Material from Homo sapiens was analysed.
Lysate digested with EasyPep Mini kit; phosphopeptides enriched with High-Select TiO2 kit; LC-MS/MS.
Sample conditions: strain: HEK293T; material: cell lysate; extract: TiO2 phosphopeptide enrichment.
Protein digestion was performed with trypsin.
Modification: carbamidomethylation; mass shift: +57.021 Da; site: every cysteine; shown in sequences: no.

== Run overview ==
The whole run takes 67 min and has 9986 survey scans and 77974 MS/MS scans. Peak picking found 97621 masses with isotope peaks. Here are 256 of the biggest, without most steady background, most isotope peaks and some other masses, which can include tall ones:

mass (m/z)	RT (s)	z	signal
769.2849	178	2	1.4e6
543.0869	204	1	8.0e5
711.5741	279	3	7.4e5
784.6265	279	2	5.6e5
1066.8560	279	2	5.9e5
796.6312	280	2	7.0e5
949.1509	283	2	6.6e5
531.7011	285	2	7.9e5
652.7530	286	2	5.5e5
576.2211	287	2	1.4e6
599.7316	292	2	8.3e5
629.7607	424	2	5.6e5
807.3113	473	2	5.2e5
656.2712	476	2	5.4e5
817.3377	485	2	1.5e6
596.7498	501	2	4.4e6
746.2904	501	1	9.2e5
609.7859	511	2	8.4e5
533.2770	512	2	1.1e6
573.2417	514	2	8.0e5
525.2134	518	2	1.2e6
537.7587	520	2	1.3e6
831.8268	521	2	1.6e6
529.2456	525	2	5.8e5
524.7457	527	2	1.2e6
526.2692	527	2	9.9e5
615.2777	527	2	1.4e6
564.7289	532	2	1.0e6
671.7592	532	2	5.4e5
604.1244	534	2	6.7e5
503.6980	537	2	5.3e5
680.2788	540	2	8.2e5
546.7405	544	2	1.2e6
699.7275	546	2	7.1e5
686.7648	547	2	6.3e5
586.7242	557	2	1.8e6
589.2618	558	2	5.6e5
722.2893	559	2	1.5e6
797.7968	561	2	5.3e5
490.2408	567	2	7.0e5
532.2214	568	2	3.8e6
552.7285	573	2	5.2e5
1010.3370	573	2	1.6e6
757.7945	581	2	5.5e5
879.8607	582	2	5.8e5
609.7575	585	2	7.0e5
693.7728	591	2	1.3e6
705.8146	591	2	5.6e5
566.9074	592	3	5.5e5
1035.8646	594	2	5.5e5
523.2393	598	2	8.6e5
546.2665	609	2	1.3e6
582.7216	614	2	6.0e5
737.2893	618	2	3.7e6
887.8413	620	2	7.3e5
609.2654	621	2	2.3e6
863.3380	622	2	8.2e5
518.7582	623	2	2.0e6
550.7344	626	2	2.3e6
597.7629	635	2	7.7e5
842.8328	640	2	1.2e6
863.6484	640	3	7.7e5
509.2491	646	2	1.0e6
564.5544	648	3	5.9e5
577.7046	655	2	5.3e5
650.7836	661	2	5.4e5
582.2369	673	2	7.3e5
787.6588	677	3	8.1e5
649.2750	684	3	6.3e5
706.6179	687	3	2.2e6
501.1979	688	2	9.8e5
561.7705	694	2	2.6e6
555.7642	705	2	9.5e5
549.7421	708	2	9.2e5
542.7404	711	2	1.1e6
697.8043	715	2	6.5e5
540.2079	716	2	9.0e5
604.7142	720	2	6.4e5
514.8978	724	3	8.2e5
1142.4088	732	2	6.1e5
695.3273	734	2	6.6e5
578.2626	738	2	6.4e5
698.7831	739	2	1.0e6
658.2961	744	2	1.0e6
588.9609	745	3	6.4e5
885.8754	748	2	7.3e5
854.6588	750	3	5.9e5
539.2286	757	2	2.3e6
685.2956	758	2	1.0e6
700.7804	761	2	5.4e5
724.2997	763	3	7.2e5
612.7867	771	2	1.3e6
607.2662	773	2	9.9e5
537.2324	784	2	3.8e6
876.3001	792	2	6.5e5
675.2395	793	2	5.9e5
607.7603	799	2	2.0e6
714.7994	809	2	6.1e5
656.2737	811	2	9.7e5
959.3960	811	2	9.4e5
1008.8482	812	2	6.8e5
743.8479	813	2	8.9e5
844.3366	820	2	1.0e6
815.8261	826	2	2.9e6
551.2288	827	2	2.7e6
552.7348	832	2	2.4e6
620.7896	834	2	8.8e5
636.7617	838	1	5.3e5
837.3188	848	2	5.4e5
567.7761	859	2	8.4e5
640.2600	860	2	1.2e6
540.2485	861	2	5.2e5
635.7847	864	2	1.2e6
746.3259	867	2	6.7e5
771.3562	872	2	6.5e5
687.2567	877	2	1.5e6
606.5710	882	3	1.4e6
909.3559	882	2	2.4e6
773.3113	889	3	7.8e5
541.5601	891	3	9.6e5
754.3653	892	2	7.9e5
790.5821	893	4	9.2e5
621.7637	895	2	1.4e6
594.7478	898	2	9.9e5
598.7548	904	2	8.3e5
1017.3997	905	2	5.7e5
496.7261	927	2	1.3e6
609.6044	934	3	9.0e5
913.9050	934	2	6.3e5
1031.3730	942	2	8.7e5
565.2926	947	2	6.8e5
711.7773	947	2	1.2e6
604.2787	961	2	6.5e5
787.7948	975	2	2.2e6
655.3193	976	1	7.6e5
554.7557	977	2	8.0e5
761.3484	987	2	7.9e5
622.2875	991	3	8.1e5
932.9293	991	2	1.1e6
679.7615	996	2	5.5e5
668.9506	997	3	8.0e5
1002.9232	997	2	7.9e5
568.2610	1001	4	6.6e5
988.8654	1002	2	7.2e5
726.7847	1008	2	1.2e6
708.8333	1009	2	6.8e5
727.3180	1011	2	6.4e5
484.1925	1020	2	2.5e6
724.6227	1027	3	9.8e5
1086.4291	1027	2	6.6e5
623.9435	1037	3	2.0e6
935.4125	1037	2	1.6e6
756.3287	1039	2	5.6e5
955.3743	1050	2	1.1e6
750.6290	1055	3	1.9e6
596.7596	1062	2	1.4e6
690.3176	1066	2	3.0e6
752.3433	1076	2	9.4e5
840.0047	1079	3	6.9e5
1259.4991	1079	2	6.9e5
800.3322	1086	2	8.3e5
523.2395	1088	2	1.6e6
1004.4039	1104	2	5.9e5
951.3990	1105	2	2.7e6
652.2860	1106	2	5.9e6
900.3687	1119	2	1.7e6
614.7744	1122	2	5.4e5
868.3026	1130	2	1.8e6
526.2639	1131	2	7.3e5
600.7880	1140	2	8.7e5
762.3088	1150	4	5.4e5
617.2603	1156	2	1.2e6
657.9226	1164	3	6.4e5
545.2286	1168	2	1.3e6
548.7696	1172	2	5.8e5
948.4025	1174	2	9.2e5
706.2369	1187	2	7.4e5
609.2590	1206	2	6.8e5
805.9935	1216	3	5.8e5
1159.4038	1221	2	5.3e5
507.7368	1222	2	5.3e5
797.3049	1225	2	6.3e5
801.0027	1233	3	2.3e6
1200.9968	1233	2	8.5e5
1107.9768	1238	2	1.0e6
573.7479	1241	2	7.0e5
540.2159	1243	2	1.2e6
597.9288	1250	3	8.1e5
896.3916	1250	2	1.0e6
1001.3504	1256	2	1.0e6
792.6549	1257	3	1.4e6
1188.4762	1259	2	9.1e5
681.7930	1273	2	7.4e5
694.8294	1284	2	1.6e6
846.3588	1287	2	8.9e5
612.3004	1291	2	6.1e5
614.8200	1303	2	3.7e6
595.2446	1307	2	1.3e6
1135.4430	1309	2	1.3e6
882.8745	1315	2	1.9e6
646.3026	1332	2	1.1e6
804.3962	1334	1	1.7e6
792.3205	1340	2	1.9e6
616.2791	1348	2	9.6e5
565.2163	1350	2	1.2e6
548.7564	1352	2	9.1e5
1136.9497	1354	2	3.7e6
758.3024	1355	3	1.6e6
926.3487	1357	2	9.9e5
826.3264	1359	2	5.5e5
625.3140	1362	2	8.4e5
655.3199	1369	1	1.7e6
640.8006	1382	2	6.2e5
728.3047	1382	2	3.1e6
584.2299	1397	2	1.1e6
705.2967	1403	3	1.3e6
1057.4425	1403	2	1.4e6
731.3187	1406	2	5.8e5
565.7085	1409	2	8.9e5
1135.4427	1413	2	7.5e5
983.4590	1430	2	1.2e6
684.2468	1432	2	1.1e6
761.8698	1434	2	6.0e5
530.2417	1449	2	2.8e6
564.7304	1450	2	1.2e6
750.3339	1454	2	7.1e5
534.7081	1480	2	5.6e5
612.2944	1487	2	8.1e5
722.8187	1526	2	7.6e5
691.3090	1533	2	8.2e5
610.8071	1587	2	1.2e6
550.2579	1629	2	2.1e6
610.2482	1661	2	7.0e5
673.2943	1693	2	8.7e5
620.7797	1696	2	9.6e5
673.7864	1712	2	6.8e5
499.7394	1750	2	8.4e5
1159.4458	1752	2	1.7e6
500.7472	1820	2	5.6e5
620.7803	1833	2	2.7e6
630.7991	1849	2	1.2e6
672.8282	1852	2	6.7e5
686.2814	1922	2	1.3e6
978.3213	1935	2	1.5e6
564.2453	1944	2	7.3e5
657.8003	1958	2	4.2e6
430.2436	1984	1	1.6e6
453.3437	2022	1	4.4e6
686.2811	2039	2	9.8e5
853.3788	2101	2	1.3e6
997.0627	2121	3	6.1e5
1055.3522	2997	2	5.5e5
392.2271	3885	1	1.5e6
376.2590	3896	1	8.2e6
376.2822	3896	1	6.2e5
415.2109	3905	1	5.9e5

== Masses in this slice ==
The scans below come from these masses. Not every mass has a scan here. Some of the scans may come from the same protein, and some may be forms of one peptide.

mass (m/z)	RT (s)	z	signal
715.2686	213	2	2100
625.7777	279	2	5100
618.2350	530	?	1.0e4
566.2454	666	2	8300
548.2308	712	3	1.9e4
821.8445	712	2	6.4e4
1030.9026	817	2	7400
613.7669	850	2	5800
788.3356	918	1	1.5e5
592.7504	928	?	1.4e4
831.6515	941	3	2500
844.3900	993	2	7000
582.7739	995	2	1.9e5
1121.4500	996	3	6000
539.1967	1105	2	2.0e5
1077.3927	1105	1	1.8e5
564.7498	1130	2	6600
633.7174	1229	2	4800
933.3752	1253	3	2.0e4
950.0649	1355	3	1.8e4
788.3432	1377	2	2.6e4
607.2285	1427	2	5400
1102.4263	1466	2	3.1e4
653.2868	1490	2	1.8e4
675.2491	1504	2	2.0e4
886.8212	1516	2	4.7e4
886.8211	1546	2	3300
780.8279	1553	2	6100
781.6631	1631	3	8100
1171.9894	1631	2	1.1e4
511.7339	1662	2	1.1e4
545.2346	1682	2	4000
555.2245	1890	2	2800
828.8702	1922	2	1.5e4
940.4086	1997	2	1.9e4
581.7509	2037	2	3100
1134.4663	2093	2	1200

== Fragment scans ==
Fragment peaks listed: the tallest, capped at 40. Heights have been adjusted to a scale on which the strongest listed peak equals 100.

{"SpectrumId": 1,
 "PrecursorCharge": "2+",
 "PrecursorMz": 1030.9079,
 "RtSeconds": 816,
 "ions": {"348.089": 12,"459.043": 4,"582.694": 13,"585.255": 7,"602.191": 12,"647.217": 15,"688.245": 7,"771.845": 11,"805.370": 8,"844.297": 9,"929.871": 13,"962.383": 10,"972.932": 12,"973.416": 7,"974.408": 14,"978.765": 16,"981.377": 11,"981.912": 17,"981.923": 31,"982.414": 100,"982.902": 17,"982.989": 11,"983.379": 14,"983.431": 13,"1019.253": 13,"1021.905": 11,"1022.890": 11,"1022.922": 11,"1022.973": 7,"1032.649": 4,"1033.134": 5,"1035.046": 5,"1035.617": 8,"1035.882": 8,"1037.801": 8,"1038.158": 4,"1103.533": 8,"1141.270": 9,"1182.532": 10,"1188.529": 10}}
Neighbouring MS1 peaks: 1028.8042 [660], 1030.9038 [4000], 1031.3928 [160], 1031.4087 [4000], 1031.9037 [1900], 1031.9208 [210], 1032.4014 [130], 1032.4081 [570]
Sequence: KGCGY[Phospho]YGNPAWQ[Deamidated]GFCSK
Certainty: very low
Competing matches: KGCGY[Phospho]YGN[Deamidated]PAWQGFCSK - very low; KGCGYYGNPAWQGFCS[Phospho]K selected as M+1 - very low; KGCGYY[Phospho]GNPAWQGFCSK selected as M+1 - very low
Protein: Rab5 GDP/GTP exchange factor (RABGEF1, Q9UJ41), if the peptide is right
Assignments for the first candidate:
  981.912 precursor-H3PO4++
  1021.905 precursor-H2O++

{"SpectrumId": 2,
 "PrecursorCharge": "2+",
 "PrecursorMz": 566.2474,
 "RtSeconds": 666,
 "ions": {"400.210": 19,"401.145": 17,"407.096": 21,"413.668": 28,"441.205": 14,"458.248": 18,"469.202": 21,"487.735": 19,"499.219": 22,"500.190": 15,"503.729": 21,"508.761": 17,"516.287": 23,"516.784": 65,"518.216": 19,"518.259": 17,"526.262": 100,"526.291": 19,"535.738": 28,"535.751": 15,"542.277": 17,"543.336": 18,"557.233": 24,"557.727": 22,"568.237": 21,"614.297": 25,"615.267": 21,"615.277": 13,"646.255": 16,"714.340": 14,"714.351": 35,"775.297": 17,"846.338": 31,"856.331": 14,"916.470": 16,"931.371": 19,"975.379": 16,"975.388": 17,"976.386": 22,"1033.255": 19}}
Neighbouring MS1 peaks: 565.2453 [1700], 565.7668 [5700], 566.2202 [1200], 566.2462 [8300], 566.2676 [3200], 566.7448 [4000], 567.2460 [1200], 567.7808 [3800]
Sequence: REAEEVY[Phospho]R
Certainty: very high
Protein: Putative RNA-binding protein Luc7-like 2 (LUC7L2, Q9Y383)
Assignments:
  846.338 y6
  557.233 precursor-H2O++
  557.727 precursor-NH3++
  469.202 b4-NH3
  775.297 y5
  975.379 y7
  646.255 y4
  500.190 y3-NH3
  714.340 b6
  615.277 b5

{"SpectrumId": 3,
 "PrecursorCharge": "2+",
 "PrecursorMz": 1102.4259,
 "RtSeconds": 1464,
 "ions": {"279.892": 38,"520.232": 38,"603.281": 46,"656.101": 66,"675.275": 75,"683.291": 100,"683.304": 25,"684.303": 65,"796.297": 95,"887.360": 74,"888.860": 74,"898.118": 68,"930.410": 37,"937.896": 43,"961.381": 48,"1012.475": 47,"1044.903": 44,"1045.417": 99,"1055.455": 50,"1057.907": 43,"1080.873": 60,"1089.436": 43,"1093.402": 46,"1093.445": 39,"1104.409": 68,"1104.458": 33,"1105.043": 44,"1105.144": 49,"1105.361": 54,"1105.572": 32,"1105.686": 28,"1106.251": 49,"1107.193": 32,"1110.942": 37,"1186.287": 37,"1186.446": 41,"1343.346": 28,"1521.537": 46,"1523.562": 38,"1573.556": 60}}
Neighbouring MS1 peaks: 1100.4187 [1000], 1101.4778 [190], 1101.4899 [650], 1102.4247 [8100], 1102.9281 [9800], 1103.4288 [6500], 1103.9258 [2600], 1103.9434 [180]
Sequence: DAEDAIY[Phospho]GRN[Deamidated]GYDYGQCR
Certainty: moderate
Protein: Serine/arginine-rich splicing factor 9 (SRSF9, Q13242), if the peptide is right
Assignments:
  683.291 y5
  887.360 y14++
  961.381 y7
  1521.537 b13
  1093.402 precursor-H2O++
  1044.903 y17++
  1186.446 b10
  520.232 y4

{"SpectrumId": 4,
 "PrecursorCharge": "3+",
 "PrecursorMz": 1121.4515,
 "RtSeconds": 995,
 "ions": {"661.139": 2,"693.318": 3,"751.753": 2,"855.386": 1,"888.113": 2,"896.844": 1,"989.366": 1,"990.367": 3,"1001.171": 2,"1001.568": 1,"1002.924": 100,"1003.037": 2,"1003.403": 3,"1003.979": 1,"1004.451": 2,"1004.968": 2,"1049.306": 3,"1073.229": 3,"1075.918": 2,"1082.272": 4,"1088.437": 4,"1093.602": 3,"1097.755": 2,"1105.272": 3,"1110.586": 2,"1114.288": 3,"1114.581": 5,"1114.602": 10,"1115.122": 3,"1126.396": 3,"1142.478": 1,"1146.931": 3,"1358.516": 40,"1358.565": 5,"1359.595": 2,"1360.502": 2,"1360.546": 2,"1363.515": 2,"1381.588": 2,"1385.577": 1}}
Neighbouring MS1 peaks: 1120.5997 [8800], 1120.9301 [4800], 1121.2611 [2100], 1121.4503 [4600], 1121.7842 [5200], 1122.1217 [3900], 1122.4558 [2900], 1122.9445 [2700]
Sequence: no peptide assigned

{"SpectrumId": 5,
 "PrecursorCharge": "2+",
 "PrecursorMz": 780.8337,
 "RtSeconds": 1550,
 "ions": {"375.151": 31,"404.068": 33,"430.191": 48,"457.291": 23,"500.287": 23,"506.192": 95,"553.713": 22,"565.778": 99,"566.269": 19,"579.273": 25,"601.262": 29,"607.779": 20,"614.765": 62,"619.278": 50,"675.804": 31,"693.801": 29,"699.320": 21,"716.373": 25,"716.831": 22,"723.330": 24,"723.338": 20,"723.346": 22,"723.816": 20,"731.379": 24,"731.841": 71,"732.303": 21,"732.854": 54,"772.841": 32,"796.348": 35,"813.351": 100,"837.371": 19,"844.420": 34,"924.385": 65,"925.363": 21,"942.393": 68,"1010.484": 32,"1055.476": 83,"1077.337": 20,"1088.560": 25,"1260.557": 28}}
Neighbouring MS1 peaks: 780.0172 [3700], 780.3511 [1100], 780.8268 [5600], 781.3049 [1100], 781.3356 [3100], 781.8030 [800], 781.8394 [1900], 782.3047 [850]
Sequence: SSAEMIENTNS[Phospho]LGK
Certainty: high
Competing matches: SSAEMIENT[Phospho]NSLGK - very low
The fragments leave the site open.
Protein: Zinc finger MYM-type protein 4 (ZMYM4, Q5VZL5)
Assignments for the first candidate:
  813.351 y7
  506.192 b5
  1055.476 y9
  731.841 precursor-H3PO4++
  942.393 y8
  924.385 y8-H2O
  619.278 b6
  844.420 y8-H3PO4
  375.151 b4
  693.801 y12++
  601.262 b6-H2O
  500.287 y5-H3PO4
  925.363 y8-NH3

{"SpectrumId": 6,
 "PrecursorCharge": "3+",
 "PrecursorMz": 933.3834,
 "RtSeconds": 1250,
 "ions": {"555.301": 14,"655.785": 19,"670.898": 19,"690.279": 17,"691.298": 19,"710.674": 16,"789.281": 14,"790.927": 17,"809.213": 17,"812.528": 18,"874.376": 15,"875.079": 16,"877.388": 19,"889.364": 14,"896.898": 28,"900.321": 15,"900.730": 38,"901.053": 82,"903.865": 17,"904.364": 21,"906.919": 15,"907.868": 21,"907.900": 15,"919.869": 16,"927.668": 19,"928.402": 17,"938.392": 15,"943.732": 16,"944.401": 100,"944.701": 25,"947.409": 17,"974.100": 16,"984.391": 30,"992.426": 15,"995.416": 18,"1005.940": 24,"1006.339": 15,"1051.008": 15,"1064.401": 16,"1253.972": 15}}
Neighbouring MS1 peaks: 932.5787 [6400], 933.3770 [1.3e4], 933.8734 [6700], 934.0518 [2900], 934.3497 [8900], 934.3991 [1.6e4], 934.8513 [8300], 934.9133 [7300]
Sequence: VTRS[Phospho]PS[Phospho]PVPQEEHSDPEMTEEEK
Certainty: low
Competing matches: VT[Phospho]RSPS[Phospho]PVPQEEHSDPEMTEEEK - very low
The fragments leave the site open.
Protein: Arginine/serine-rich protein PNISR (PNISR, Q8TF01), if the peptide is right
Assignments for the first candidate:
  900.730 precursor-H3PO4+++
  984.391 b8
  1005.940 y17++
  907.868 y15++
  904.364 b15++ 13C
  903.865 b15++
  1064.401 b9-NH3
  992.426 y8

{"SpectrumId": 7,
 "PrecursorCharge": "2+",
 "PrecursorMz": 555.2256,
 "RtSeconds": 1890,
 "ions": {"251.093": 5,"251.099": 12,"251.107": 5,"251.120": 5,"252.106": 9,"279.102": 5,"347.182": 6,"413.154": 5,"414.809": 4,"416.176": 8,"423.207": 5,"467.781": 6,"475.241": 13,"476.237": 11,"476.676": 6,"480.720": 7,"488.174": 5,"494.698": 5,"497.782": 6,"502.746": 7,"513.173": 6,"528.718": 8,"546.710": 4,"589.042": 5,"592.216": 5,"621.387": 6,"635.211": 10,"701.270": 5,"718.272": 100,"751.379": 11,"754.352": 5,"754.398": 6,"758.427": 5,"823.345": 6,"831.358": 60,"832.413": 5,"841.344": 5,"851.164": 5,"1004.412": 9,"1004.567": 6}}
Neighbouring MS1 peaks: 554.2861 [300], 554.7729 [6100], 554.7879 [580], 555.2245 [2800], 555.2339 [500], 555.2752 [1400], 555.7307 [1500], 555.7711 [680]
Sequence: DYIY[Phospho]NWR
Certainty: high
Protein: Protein downstream neighbor of Son (DONSON, Q9NYP3)
Assignments:
  718.272 y4
  831.358 y5
  475.241 y3
  251.099 a2
  635.211 b4
  416.176 y5++
  279.102 b2
  546.710 precursor-NH3++

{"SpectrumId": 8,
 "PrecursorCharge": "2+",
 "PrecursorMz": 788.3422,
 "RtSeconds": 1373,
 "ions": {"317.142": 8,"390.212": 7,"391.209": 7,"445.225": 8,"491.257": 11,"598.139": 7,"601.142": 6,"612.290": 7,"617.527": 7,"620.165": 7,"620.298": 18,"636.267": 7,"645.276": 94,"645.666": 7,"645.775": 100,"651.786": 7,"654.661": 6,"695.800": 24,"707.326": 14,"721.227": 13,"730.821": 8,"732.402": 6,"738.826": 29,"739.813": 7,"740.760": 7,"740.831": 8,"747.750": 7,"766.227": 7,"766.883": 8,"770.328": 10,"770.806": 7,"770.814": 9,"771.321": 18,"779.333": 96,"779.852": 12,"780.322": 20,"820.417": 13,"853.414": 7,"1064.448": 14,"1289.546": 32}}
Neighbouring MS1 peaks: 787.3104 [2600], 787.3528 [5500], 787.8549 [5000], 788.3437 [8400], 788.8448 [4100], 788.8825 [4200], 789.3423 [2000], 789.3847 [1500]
Sequence: QGTPEY[Phospho]SLETSAGR
Certainty: high
Protein: Homeobox protein Hox-B9 (HOXB9, P17482)
Assignments:
  645.775 y11++ 13C
  779.333 precursor-H2O++
  645.276 y11++
  1289.546 y11
  695.800 y12++
  620.298 y6
  820.417 y8
  491.257 y5
  636.267 y11-H2O++
  390.212 y4

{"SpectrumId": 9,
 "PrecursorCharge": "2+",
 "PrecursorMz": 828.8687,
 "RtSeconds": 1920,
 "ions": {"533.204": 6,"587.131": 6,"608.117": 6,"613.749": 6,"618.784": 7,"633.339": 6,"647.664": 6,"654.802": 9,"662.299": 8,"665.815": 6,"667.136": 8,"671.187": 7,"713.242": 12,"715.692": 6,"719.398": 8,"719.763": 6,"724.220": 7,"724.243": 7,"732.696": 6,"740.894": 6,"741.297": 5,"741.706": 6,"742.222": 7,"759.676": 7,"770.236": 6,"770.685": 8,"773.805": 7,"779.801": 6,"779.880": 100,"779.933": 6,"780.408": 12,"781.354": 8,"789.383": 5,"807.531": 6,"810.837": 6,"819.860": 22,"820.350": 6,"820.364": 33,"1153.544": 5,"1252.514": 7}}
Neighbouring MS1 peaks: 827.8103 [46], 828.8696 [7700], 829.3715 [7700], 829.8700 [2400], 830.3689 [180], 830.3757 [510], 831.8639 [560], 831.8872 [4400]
Sequence: KTGS[Phospho]Y[Phospho]GALAEITASK
Certainty: low
Competing matches: KT[Phospho]GSY[Phospho]GALAEITASK - very low
The fragments leave the site open.
Protein: Protein phosphatase 1 regulatory subunit 12A (PPP1R12A, O14974), if the peptide is right
Assignments for the first candidate:
  779.880 precursor-H3PO4++
  820.364 precursor-H2O++ 13C
  819.860 precursor-H2O++
  719.398 y7
  820.350 precursor-NH3++
  1153.544 b11-H3PO4

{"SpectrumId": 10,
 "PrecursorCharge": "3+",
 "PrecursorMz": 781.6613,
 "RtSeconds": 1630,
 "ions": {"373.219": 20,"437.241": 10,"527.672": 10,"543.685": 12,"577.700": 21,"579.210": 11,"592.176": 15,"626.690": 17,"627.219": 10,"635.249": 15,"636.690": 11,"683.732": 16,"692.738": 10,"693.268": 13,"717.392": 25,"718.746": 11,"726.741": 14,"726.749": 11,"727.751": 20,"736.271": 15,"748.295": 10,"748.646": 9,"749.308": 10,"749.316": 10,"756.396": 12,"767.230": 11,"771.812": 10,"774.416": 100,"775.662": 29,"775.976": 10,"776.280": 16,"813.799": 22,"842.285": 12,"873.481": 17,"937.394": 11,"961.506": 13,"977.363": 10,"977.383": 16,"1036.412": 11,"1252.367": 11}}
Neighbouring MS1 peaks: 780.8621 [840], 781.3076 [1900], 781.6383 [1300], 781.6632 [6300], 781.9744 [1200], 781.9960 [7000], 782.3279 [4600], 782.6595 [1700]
Sequence: RTSS[Phospho]TCS[Phospho]NESLSVGGTSVTPR
Certainty: very low
Competing matches: RTS[Phospho]STCS[Phospho]NESLSVGGTSVTPR - very low; RTS[Phospho]S[Phospho]TCSNESLSVGGTSVTPR - very low; RTSST[Phospho]CS[Phospho]NESLSVGGTSVTPR - very low
The fragments leave the site open.
Protein: TBC1 domain family member 4 (TBC1D4, O60343), if the peptide is right
Assignments for the first candidate:
  774.416 y8
  775.662 precursor-H2O+++
  717.392 y7
  813.799 b14++
  373.219 y3
  873.481 y9
  626.690 b10-H2O++
  683.732 b11-NH3++
  776.280 b13-H2O++
  592.176 b9++
  756.396 y8-H2O
  842.285 b7-H3PO4
  1252.367 b10-H2O
  726.749 b12-H2O++
  1036.412 b19++
  437.241 y9++
  775.976 precursor-NH3+++
  977.363 b18-NH3++

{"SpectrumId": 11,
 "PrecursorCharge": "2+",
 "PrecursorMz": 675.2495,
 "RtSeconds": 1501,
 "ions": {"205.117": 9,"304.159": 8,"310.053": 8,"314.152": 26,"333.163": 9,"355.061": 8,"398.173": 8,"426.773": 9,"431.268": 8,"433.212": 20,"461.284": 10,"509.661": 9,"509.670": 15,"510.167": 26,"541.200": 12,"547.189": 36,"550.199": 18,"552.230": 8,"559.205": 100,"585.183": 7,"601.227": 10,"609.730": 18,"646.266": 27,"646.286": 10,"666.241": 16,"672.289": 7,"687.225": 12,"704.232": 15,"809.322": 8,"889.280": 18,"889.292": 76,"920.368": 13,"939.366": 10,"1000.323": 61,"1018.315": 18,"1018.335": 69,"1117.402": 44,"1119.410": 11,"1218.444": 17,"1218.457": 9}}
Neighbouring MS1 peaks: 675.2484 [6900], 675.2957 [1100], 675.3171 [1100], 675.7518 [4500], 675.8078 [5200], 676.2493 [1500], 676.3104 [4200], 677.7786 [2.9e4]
Sequence: MTVEY[Phospho]VY[Phospho]ER
Certainty: very high
Protein: NF-kappa-B-repressing factor (NKRF, O15226)
Assignments:
  559.205 y7++
  889.292 y5
  1018.335 y6
  1000.323 y6-H2O
  1117.402 y7
  547.189 y3
  646.266 y4
  314.152 b3-H2O
  550.199 y7-H2O++
  609.730 y8++
  1218.444 y8
  666.241 precursor-H2O++
  509.670 y6++
  704.232 b5
  304.159 y2

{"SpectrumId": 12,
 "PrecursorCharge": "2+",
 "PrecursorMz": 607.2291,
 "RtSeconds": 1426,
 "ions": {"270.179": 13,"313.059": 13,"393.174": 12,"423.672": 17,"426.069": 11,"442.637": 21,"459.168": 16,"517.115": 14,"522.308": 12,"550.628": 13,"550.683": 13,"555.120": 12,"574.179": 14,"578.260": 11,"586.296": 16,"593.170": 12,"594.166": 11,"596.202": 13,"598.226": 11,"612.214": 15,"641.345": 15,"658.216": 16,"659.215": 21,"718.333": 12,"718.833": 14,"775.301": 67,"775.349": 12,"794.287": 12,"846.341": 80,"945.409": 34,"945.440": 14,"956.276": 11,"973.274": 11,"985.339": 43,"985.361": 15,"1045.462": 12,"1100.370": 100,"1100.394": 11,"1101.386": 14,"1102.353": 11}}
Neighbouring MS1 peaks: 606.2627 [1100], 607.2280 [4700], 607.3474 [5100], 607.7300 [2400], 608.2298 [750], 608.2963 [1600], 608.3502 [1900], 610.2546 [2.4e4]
Sequence: IDY[Phospho]GEYMDK
Certainty: high
Competing matches: IDYGEY[Phospho]MDK - very low
The fragments leave the site open.
Protein: Single-stranded DNA-binding protein, mitochondrial (SSBP1, Q04837)
Assignments for the first candidate:
  1100.370 y8
  985.339 y7
  658.216 b5
  550.683 y8++
  393.174 y3
  598.226 precursor-H2O++

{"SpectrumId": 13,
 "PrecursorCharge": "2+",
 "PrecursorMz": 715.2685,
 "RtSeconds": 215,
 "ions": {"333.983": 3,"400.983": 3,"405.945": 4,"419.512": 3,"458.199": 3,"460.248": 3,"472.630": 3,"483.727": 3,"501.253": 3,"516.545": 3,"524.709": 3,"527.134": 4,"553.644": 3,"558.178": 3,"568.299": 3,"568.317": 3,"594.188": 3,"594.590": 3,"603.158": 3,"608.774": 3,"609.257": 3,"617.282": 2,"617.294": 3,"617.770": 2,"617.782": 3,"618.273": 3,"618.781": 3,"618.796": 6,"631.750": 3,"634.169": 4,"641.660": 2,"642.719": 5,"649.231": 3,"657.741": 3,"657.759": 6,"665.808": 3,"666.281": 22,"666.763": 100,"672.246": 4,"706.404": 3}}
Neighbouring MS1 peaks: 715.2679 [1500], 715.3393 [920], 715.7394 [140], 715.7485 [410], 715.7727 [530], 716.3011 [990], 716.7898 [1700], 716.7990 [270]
Sequence: AMCY[Phospho]FTNGTER
Certainty: very low
Competing matches: AMCYFT[Phospho]NGTER - very low; AMCYFTNGT[Phospho]ER - very low
The fragments leave the site open.
Protein: HLA class II histocompatibility antigen, DQ beta 1 chain (HLA-DQB1, P01920), if the peptide is right
Assignments for the first candidate:
  666.281 precursor-H3PO4++

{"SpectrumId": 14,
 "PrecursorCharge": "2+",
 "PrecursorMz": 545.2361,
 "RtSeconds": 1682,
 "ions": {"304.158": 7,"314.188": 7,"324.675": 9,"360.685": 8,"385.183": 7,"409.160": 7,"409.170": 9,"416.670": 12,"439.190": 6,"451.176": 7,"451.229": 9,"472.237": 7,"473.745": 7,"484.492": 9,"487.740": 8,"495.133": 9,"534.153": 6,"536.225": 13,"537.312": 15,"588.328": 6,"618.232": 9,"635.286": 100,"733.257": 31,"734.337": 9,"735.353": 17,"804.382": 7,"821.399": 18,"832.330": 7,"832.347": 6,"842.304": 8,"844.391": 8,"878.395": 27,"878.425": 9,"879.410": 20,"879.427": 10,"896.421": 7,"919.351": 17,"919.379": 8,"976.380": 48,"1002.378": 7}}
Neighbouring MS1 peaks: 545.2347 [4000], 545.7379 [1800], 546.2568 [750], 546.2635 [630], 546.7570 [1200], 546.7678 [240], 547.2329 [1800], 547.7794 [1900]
Sequence: LGSVDS[Phospho]FER
Certainty: very high
Protein: TBC1 domain family member 4 (TBC1D4, O60343)
Assignments:
  635.286 y5-H3PO4
  976.380 y8
  733.257 y5
  878.395 y8-H3PO4
  919.351 y7
  536.225 precursor-H2O++
  416.670 y6++
  618.232 y4
  451.229 y3
  734.337 y6-H3PO4
  832.330 y6
  472.237 b5
  304.158 y2
  451.176 y7-H2O++

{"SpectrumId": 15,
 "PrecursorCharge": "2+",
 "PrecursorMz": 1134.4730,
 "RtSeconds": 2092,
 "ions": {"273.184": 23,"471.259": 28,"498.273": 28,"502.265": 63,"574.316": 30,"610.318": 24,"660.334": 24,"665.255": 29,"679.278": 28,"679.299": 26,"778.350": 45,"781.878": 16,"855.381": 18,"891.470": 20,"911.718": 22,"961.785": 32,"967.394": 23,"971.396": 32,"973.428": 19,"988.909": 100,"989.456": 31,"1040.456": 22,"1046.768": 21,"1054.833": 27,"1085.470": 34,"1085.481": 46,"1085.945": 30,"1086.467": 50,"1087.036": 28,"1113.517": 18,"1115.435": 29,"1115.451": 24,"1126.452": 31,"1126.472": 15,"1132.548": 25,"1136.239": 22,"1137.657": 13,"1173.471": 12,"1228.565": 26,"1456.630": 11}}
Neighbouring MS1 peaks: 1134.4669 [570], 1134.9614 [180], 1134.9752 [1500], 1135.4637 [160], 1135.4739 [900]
Sequence: YQPLASTAS[Phospho]DNDFVT[Phospho]PEPR
Certainty: low
Competing matches: YQPLAST[Phospho]ASDNDFVT[Phospho]PEPR - very low; YQPLAS[Phospho]TASDNDFVT[Phospho]PEPR - very low
The fragments leave the site open.
Protein: Condensin complex subunit 1 (NCAPD2, Q15021)
Assignments for the first candidate:
  988.909 y17++
  502.265 b4
  1085.481 precursor-H3PO4++
  778.350 y6
  498.273 y4
  679.278 y5
  660.334 b6
  1040.456 y8

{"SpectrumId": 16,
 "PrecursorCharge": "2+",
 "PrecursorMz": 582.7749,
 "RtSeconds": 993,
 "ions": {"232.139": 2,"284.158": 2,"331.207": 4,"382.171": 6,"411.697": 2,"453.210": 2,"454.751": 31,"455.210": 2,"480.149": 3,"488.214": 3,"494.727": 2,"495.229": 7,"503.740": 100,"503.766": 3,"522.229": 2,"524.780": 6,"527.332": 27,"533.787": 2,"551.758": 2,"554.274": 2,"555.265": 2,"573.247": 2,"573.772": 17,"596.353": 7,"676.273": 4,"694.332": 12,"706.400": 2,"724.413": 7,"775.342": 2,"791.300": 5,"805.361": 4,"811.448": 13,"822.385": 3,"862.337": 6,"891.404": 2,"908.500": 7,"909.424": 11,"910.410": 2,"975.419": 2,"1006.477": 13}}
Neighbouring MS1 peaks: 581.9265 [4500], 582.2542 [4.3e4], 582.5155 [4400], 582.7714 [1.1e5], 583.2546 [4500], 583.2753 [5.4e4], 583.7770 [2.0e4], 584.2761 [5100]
Sequence: GTPSQS[Phospho]PVVGR
Certainty: very high
Protein: Arf-GAP domain and FG repeat-containing protein 1 (AGFG1, P52594)
Assignments:
  503.740 y9++
  454.751 y9-H3PO4++
  527.332 y5
  573.772 precursor-H2O++
  811.448 y8-H3PO4
  1006.477 y9
  694.332 y6
  909.424 y8
  596.353 y6-H3PO4
  495.229 y9-NH3++
  908.500 y9-H3PO4
  724.413 y7-H3PO4
  676.273 int PSQS[Phospho]PV
  331.207 y3
  805.361 y7-NH3
  480.149 int PSQS[Phospho]
  822.385 y7
  455.210 y8++
  411.697 y7++
  891.404 y8-H2O
  494.727 y9-H2O++
  232.139 y2
  554.274 y10++
  453.210 b5-H2O
  533.787 precursor-H3PO4++

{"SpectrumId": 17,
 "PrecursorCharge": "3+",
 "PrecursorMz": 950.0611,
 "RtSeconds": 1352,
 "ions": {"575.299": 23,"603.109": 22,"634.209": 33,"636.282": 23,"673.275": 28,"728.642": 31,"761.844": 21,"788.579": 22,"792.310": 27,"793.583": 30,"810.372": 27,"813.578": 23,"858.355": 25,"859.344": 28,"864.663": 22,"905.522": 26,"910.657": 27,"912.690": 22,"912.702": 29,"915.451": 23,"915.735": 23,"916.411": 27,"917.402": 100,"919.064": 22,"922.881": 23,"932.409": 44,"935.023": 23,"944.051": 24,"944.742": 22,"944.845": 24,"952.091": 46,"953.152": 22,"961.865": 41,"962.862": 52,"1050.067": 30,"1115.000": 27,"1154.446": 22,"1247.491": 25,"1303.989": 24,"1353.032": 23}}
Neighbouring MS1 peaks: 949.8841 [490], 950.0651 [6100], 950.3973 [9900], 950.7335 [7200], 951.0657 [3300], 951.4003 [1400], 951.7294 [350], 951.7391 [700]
Sequence: IKWDEQTSNTKGDDDEES[Phospho]DEEAVK
Certainty: low
Protein: U4/U6 small nuclear ribonucleoprotein Prp3 (PRPF3, O43395), if the peptide is right
Assignments:
  917.402 precursor-H3PO4+++
  1247.491 y11-H3PO4
  1303.989 y22++
  944.051 precursor-H2O+++
  575.299 y5

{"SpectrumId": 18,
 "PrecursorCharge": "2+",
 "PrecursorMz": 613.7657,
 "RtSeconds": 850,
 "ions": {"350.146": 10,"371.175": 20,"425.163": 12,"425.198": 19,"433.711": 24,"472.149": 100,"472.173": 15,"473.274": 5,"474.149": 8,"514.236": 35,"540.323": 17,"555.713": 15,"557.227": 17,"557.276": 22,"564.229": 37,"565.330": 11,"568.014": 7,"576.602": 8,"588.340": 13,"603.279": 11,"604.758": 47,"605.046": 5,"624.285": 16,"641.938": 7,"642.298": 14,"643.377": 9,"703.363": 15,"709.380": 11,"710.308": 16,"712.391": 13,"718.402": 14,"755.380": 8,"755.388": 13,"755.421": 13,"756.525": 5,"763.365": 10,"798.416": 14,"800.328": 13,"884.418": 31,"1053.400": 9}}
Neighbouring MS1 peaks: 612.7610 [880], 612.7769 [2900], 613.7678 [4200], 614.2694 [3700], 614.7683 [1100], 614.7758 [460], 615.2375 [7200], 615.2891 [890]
Sequence: VY[Phospho]ELQSHDR
Certainty: very high
Protein: Zinc finger protein 106 (ZNF106, Q9H2Y7)
Assignments:
  472.149 b3
  604.758 precursor-H2O++
  564.229 y8++
  514.236 y4
  884.418 y7
  433.711 y7-H2O++
  624.285 y5-H2O
  555.713 y8-NH3++
  642.298 y5
  800.328 b6
  755.380 y6

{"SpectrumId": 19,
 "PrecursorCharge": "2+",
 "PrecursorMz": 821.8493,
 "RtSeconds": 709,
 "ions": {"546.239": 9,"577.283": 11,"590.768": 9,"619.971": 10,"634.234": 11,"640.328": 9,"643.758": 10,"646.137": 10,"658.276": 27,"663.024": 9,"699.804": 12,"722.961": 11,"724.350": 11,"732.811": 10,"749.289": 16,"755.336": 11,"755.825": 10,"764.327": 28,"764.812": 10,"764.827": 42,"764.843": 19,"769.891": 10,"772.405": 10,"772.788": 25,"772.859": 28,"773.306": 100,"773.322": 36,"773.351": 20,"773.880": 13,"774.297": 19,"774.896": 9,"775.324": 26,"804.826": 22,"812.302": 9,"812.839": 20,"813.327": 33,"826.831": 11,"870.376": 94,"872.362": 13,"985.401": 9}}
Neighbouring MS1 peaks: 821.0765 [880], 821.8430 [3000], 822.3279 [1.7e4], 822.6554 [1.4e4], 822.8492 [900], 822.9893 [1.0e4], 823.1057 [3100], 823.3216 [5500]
Sequence: DERQEDPY[Phospho]GPQTK
Certainty: high
Protein: NF-kappa-B-repressing factor (NKRF, O15226)
Assignments:
  773.306 b6
  764.827 y12++ 13C
  773.322 y6
  813.327 precursor-NH3++
  772.859 precursor-H3PO4++
  764.327 y12++
  658.276 b5
  812.839 precursor-H2O++
  699.804 y11++
  634.234 b10++
  985.401 y8

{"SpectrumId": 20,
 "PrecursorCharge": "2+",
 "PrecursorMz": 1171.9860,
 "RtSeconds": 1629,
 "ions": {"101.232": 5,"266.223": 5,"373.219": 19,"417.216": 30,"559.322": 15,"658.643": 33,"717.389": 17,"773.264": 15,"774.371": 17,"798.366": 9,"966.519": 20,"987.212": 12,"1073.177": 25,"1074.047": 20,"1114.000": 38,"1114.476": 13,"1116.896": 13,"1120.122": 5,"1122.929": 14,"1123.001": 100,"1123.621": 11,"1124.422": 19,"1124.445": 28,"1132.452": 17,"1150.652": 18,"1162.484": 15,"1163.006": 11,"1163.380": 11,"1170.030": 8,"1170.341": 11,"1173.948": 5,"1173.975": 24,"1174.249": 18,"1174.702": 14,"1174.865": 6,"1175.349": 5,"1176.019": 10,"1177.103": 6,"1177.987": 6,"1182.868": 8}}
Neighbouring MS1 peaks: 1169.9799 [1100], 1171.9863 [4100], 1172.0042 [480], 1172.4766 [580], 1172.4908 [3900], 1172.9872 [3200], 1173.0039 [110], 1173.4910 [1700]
Sequence: RTSS[Phospho]TCSNESLS[Phospho]VGGTSVTPR
Certainty: very low
Competing matches: RTSS[Phospho]TCSNES[Phospho]LSVGGTSVTPR - very low; RTS[Phospho]STCSNESLS[Phospho]VGGTSVTPR - very low; RTS[Phospho]STCSNES[Phospho]LSVGGTSVTPR - very low
The fragments leave the site open.
Protein: TBC1 domain family member 4 (TBC1D4, O60343), if the peptide is right
Assignments for the first candidate:
  1123.001 precursor-H3PO4++
  373.219 y3
  717.389 y7
  559.322 y5
  773.264 b6

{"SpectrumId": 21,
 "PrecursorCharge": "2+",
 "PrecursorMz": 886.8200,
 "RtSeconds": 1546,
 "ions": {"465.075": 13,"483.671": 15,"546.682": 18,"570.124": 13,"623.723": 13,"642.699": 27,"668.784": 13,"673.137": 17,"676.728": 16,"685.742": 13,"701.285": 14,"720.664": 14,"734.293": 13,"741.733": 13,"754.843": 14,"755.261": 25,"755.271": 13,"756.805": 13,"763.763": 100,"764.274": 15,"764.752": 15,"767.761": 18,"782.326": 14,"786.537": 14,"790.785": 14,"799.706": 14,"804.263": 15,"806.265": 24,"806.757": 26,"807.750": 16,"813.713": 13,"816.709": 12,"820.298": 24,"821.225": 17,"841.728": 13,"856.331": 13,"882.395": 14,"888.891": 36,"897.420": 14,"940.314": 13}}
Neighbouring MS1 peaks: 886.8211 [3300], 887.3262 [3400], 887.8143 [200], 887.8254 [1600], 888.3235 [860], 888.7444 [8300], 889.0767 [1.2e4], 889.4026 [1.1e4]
Sequence: NSATCHS[Phospho]EDSDLEID
Certainty: very low
Competing matches: NSATCHSEDS[Phospho]DLEID - very low; NS[Phospho]ATCHSEDSDLEID - very low; NSAT[Phospho]CHSEDSDLEID - very low
The fragments leave the site open.
Protein: Phosducin-like protein (PDCL, Q13371), if the peptide is right
Assignments for the first candidate:
  763.763 b13++
  642.699 b11++
  820.298 b14++
  821.225 b7-NH3

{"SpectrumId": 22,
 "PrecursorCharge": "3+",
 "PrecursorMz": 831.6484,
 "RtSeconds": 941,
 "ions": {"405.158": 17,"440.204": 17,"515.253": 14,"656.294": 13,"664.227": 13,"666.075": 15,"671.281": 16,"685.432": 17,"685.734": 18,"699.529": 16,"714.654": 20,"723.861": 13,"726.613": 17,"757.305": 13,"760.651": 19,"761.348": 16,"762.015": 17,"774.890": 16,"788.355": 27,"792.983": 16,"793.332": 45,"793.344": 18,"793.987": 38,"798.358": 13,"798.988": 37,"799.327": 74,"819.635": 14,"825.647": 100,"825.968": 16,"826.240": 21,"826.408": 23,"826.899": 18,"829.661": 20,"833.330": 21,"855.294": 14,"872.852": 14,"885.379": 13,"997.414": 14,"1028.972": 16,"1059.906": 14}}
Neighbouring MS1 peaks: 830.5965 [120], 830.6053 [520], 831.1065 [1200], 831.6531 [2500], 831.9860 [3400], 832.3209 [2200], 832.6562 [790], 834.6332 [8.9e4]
Sequence: EGES[Phospho]PTAS[Phospho]PHSSATDDLHHSDR
Certainty: very low
Competing matches: EGES[Phospho]PTASPHSSATDDLHHS[Phospho]DR - very low; EGESPTAS[Phospho]PHSSATDDLHHS[Phospho]DR - very low
The fragments leave the site open.
Protein: E3 ubiquitin-protein ligase RNF220 (RNF220, Q5VTB9), if the peptide is right
Assignments for the first candidate:
  825.647 precursor-H2O+++
  799.327 precursor-H3PO4+++ 13C
  798.988 precursor-H3PO4+++
  726.613 y19+++
  440.204 y7++
  825.968 precursor-NH3+++
  997.414 y18-NH3++
  872.852 b17-H3PO4++
  664.227 b12++

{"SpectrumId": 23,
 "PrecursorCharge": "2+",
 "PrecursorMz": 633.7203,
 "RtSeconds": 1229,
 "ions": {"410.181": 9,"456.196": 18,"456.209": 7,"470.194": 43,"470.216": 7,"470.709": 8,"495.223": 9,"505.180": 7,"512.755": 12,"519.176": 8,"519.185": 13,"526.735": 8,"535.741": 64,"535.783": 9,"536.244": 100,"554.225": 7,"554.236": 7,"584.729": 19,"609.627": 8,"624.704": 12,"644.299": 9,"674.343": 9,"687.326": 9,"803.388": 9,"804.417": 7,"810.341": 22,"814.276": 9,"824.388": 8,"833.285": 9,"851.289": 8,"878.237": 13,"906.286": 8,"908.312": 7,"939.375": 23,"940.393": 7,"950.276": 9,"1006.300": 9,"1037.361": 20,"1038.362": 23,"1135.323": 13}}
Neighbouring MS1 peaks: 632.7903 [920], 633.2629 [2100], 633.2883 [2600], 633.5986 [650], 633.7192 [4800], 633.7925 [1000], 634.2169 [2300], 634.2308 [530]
Sequence: S[Phospho]S[Phospho]EEREAGEI
Certainty: very high
Protein: Putative RNA-binding protein Luc7-like 2 (LUC7L2, Q9Y383)
Assignments:
  1038.362 b9-H3PO4 13C
  1037.361 b9-H3PO4
  584.729 precursor-H3PO4++
  878.237 b6
  519.185 b9-H3PO4++
  1135.323 b9
  624.704 precursor-H2O++
  803.388 y7
  1006.300 b8
  674.343 y6
  851.289 b7-H3PO4
  908.312 b8-H3PO4

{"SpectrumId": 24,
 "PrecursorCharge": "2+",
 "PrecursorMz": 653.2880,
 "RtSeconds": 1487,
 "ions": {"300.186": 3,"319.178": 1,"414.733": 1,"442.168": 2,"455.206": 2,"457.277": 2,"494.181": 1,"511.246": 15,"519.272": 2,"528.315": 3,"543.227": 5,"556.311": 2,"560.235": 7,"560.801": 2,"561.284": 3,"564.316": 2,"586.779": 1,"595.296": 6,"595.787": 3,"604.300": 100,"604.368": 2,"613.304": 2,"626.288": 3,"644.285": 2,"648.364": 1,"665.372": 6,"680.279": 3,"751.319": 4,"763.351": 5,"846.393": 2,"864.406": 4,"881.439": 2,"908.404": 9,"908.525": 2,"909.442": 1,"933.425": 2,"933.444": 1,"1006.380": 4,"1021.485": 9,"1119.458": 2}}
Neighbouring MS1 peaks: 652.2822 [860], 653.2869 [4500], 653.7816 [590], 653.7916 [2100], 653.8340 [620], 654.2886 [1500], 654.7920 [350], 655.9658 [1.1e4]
Sequence: SVIY[Phospho]HALS[Phospho]QK
Certainty: very high
Protein: Ribonuclease P protein subunit p29 (POP4, O95707)
Assignments:
  604.300 precursor-H3PO4++
  511.246 y8-H3PO4++
  1021.485 y8-H3PO4
  908.404 y7-H3PO4
  560.235 y8++
  665.372 y6-H3PO4
  543.227 b4
  763.351 y6
  864.406 b7
  751.319 b6
  1006.380 y7
  300.186 b3
  680.279 b5
  626.288 y5
  528.315 y5-H3PO4
  1119.458 y8
  457.277 y4-H3PO4
  933.425 b8-H3PO4
  644.285 precursor-H2O++
  442.168 y3
  846.393 b7-H2O
  494.181 int IY[Phospho]H

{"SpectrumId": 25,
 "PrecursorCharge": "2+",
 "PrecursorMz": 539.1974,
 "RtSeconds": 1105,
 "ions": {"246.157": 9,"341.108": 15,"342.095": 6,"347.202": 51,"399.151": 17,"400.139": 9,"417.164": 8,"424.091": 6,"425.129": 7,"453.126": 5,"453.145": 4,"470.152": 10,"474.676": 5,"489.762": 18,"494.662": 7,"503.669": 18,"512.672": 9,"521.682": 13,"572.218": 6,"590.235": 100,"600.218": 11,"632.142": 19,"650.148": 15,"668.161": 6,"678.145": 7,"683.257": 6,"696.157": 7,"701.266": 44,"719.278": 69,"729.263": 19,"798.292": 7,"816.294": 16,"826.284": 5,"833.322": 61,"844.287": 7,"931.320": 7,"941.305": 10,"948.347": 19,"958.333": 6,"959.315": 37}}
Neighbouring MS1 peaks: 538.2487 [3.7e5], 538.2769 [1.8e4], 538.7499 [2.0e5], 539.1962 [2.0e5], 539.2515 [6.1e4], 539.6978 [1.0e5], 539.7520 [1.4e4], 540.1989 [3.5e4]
Sequence: EDNEY[Phospho]TAR
Certainty: very high
Protein: Tyrosine-protein kinase Yes (YES1, P07947) (or a close relative)
Assignments:
  590.235 y4
  719.278 y5
  833.322 y6
  347.202 y3
  701.266 y5-H2O
  948.347 y7
  816.294 y6-NH3
  341.108 b3-H2O
  470.152 b4-H2O
  246.157 y2
  417.164 y6++
  931.320 y7-NH3
  342.095 b3-NH3
  572.218 y4-H2O
  474.676 y7++

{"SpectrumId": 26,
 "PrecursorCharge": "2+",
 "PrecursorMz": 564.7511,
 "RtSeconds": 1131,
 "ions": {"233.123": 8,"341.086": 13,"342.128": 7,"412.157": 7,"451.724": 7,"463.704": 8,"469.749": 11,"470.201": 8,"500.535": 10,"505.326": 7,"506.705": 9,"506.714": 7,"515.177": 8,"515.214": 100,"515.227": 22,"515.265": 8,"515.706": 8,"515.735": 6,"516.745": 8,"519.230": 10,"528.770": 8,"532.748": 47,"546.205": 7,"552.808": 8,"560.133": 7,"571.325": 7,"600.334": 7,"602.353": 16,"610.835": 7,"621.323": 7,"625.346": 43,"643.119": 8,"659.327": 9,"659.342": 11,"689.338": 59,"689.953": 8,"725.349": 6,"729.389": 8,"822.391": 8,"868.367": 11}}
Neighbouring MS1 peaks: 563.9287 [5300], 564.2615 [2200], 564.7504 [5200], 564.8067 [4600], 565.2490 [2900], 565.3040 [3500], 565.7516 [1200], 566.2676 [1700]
Sequence: VPY[Phospho]PGM[Oxidation]VNR
Certainty: high
Protein: Tyrosine-protein kinase Yes (YES1, P07947) (or a close relative)
Assignments:
  515.214 y8++
  689.338 y6
  532.748 precursor-CH4SO++
  625.346 y6-CH4SO
  515.227 int PGM[Oxidation]VN
  868.367 y7-CH4SO
  506.705 y8-NH3++
  412.157 a3

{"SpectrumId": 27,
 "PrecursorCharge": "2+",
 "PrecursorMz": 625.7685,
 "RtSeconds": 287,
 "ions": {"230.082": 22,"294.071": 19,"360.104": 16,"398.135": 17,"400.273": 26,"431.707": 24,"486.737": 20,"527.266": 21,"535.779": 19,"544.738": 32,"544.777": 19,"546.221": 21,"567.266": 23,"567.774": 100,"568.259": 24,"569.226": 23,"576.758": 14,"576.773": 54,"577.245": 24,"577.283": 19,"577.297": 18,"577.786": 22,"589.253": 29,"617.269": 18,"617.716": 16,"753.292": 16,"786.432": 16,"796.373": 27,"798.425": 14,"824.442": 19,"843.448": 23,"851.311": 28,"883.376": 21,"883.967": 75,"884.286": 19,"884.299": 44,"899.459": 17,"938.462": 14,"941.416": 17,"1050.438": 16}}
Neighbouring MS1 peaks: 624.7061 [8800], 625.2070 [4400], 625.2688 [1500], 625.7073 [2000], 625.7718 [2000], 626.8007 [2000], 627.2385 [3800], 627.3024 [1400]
Sequence: YM[Oxidation]SGQTS[Phospho]PRK
Certainty: high
Protein: Rab5 GDP/GTP exchange factor (RABGEF1, Q9UJ41)
Assignments:
  576.773 precursor-H3PO4++
  796.373 y6
  400.273 y3
  567.266 y4
  398.135 b3
  753.292 b7-H3PO4

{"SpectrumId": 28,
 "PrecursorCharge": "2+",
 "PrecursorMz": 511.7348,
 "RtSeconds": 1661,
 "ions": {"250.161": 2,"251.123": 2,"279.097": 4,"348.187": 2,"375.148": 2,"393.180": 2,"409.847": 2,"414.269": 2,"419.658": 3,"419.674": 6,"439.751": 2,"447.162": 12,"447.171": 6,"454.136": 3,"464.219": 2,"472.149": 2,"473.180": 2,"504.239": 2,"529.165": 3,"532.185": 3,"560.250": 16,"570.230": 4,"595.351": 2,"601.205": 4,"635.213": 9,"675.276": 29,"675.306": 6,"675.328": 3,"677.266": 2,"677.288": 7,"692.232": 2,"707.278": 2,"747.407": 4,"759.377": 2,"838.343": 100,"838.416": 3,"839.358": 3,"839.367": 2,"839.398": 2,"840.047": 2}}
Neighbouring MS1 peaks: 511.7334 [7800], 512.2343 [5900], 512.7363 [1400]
Sequence: AIYDIY[Phospho]GK
Certainty: very high
Protein: DnaJ homolog subfamily C member 11 (DNAJC11, Q9NVH1)
Assignments:
  838.343 y6
  675.276 y5
  560.250 y4
  447.162 y3
  635.213 int YDIY[Phospho]
  419.674 y6++
  279.097 int YD
  472.149 int DIY[Phospho]
  348.187 b3

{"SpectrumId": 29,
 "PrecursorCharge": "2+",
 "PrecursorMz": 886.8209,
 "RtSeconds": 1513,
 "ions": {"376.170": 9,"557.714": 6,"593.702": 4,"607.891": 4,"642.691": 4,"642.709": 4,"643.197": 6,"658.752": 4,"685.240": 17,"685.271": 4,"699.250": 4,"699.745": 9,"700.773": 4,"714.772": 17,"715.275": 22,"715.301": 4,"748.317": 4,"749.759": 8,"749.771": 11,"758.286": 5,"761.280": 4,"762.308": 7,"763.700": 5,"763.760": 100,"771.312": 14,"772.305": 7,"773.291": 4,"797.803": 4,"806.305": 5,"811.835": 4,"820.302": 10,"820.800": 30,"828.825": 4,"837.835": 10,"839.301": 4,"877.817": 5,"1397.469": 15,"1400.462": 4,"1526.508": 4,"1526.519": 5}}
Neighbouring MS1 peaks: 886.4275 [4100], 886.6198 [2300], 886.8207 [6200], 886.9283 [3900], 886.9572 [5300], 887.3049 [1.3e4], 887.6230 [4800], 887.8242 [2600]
Sequence: NSATCHSEDS[Phospho]DLEID
Certainty: moderate
Competing matches: NSATCHS[Phospho]EDSDLEID - very low
The fragments leave the site open.
Protein: Phosducin-like protein (PDCL, Q13371)
Assignments for the first candidate:
  763.760 b13++
  820.800 y14-H2O++
  715.275 b13-H3PO4++ 13C
  714.772 b13-H3PO4++
  1397.469 b12
  771.312 b14-H3PO4++
  837.835 precursor-H3PO4++
  820.302 b14++
  376.170 y3
  643.197 b11++ 13C
  877.817 precursor-H2O++
  758.286 b7
  642.691 b11++
  1526.508 b13
  593.702 b11-H3PO4++

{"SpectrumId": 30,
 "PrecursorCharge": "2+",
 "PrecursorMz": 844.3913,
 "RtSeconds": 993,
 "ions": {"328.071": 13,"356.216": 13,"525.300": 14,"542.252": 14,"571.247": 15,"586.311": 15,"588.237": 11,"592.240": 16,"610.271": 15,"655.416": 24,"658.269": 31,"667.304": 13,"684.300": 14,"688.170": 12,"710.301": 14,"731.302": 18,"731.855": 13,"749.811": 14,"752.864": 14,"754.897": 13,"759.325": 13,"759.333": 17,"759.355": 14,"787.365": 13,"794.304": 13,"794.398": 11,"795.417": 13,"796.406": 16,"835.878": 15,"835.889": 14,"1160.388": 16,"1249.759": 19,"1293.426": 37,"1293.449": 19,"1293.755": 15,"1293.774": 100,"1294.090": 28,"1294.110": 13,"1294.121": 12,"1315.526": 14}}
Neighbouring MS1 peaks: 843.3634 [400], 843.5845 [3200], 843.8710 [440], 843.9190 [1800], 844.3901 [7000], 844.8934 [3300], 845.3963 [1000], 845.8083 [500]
Sequence: LIEDNEY[Phospho]TARQGAK
Certainty: low
Competing matches: LIEDNEYT[Phospho]ARQGAK - very low
The fragments leave the site open.
Protein: Tyrosine-protein kinase Yes (YES1, P07947) (or a close relative), if the peptide is right
Assignments for the first candidate:
  658.269 y11-NH3++
  731.302 y12++
  835.878 precursor-NH3++
  1315.526 y11-NH3
  356.216 b3

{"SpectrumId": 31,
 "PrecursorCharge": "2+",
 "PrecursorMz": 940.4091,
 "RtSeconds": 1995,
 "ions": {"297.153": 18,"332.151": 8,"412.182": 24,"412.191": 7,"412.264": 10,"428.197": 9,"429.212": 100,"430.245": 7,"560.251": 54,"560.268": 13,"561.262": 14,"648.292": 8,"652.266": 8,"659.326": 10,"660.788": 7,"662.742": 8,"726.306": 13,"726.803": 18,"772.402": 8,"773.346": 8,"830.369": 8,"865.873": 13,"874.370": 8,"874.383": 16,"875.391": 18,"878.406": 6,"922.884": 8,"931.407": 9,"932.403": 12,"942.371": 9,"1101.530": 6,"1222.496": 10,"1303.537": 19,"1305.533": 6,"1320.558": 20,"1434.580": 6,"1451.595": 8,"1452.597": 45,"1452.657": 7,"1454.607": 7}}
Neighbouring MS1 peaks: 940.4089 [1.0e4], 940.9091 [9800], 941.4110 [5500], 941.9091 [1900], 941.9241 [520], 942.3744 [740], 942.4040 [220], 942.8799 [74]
Sequence: QEGQVGHY[Phospho]ELVMPQAN
Certainty: high
Protein: NF-kappa-B-repressing factor (NKRF, O15226)
Assignments:
  429.212 y4
  560.251 y5
  412.182 y4-NH3
  1320.558 b11
  1303.537 b11-NH3
  726.803 b12++ 13C
  874.383 b15++
  865.873 b15-NH3++
  726.306 b12++
  659.326 y6
  428.197 int MPQA
  931.407 precursor-H2O++
  1451.595 b12
  652.266 b11-NH3++
  332.151 y3
  772.402 y7
  660.788 b11++
  1434.580 b12-NH3

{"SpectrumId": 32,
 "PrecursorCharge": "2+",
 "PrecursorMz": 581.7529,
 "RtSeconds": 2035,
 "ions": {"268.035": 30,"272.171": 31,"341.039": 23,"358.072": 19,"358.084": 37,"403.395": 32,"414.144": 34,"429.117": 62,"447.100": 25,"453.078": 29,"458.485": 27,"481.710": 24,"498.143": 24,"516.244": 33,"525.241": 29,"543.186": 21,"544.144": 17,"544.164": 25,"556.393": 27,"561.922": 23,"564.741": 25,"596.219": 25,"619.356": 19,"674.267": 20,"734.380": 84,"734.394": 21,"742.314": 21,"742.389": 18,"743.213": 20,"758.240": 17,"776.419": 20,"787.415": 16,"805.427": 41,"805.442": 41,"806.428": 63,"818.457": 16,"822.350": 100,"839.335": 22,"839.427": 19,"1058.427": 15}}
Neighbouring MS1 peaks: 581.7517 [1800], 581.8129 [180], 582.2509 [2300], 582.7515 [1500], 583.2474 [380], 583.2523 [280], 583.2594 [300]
Sequence: NY[Phospho]ADSFLPR
Certainty: very high
Protein: Selenocysteine-specific elongation factor (EEFSEC, P57772)
Assignments:
  734.380 y6
  429.117 b3
  805.427 y7
  358.084 b2
  272.171 y2
  619.356 y5
  544.144 b4
  787.415 y7-H2O

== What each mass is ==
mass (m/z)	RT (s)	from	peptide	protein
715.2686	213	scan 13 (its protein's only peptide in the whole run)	AMCY[Phospho]FTNGTER (only a guess)	HLA-DQB1, if the peptide is right (rests on one peptide)
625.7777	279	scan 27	YM[Oxidation]SGQTS[Phospho]PRK	RABGEF1
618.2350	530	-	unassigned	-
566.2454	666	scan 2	REAEEVY[Phospho]R	LUC7L2
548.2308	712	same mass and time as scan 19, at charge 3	DERQEDPY[Phospho]GPQTK	NKRF
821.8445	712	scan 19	DERQEDPY[Phospho]GPQTK	NKRF
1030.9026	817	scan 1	KGCGY[Phospho]YGNPAWQ[Deamidated]GFCSK (only a guess)	RABGEF1, if the peptide is right
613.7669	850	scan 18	VY[Phospho]ELQSHDR	ZNF106
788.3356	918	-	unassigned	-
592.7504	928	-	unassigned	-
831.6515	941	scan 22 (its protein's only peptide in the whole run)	EGES[Phospho]PTAS[Phospho]PHSSATDDLHHSDR (only a guess)	RNF220, if the peptide is right (rests on one peptide)
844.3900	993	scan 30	LIEDNEY[Phospho]TARQGAK (only a guess)	YES1 (or a close relative), if the peptide is right
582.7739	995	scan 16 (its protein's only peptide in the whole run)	GTPSQS[Phospho]PVVGR	AGFG1 (rests on one peptide)
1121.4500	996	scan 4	unassigned	-
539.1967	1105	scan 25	EDNEY[Phospho]TAR	YES1 (or a close relative)
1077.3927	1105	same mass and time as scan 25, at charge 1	EDNEY[Phospho]TAR	YES1 (or a close relative)
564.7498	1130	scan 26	VPY[Phospho]PGM[Oxidation]VNR	YES1 (or a close relative)
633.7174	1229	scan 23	S[Phospho]S[Phospho]EEREAGEI	LUC7L2
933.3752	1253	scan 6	VTRS[Phospho]PS[Phospho]PVPQEEHSDPEMTEEEK (only a guess)	PNISR, if the peptide is right
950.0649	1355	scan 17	IKWDEQTSNTKGDDDEES[Phospho]DEEAVK (uncertain)	PRPF3, if the peptide is right
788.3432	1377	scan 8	QGTPEY[Phospho]SLETSAGR	HOXB9
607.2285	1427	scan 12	IDY[Phospho]GEYMDK (site uncertain)	SSBP1
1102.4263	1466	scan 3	DAEDAIY[Phospho]GRN[Deamidated]GYDYGQCR (uncertain)	SRSF9, if the peptide is right
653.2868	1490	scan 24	SVIY[Phospho]HALS[Phospho]QK	POP4
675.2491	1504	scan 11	MTVEY[Phospho]VY[Phospho]ER	NKRF
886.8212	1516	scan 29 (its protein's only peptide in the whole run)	NSATCHSEDS[Phospho]DLEID (site uncertain)	PDCL (rests on one peptide)
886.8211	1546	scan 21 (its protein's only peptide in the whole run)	NSATCHS[Phospho]EDSDLEID (only a guess)	PDCL, if the peptide is right (rests on one peptide)
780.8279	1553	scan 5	SSAEMIENTNS[Phospho]LGK (site uncertain)	ZMYM4
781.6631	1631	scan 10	RTSS[Phospho]TCS[Phospho]NESLSVGGTSVTPR (only a guess)	TBC1D4, if the peptide is right
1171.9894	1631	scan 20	RTSS[Phospho]TCSNESLS[Phospho]VGGTSVTPR (only a guess)	TBC1D4, if the peptide is right
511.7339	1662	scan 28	AIYDIY[Phospho]GK	DNAJC11
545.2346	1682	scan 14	LGSVDS[Phospho]FER	TBC1D4
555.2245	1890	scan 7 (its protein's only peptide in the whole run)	DYIY[Phospho]NWR	DONSON (rests on one peptide)
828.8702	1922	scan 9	KTGS[Phospho]Y[Phospho]GALAEITASK (only a guess)	PPP1R12A, if the peptide is right
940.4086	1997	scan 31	QEGQVGHY[Phospho]ELVMPQAN	NKRF
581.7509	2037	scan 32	NY[Phospho]ADSFLPR	EEFSEC
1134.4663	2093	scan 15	YQPLASTAS[Phospho]DNDFVT[Phospho]PEPR (site uncertain)	NCAPD2

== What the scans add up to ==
- Scans 2 and 23: 2 peptides of Putative RNA-binding protein Luc7-like 2 (LUC7L2, Q9Y383). These scans cover residues 167-174 and 383-392 of its 392 residues.
- Scans 11, 19 and 31: 3 peptides of NF-kappa-B-repressing factor (NKRF, O15226). These scans cover residues 69-81, 464-472 and 675-690 of its 690 residues.
- Scans 25 and 26: 2 peptides of Tyrosine-protein kinase Yes (YES1, P07947). These scans cover residues 422-429 and 471-479 of its 543 residues. Each could also come from a close relative. Scan 30 may belong here too.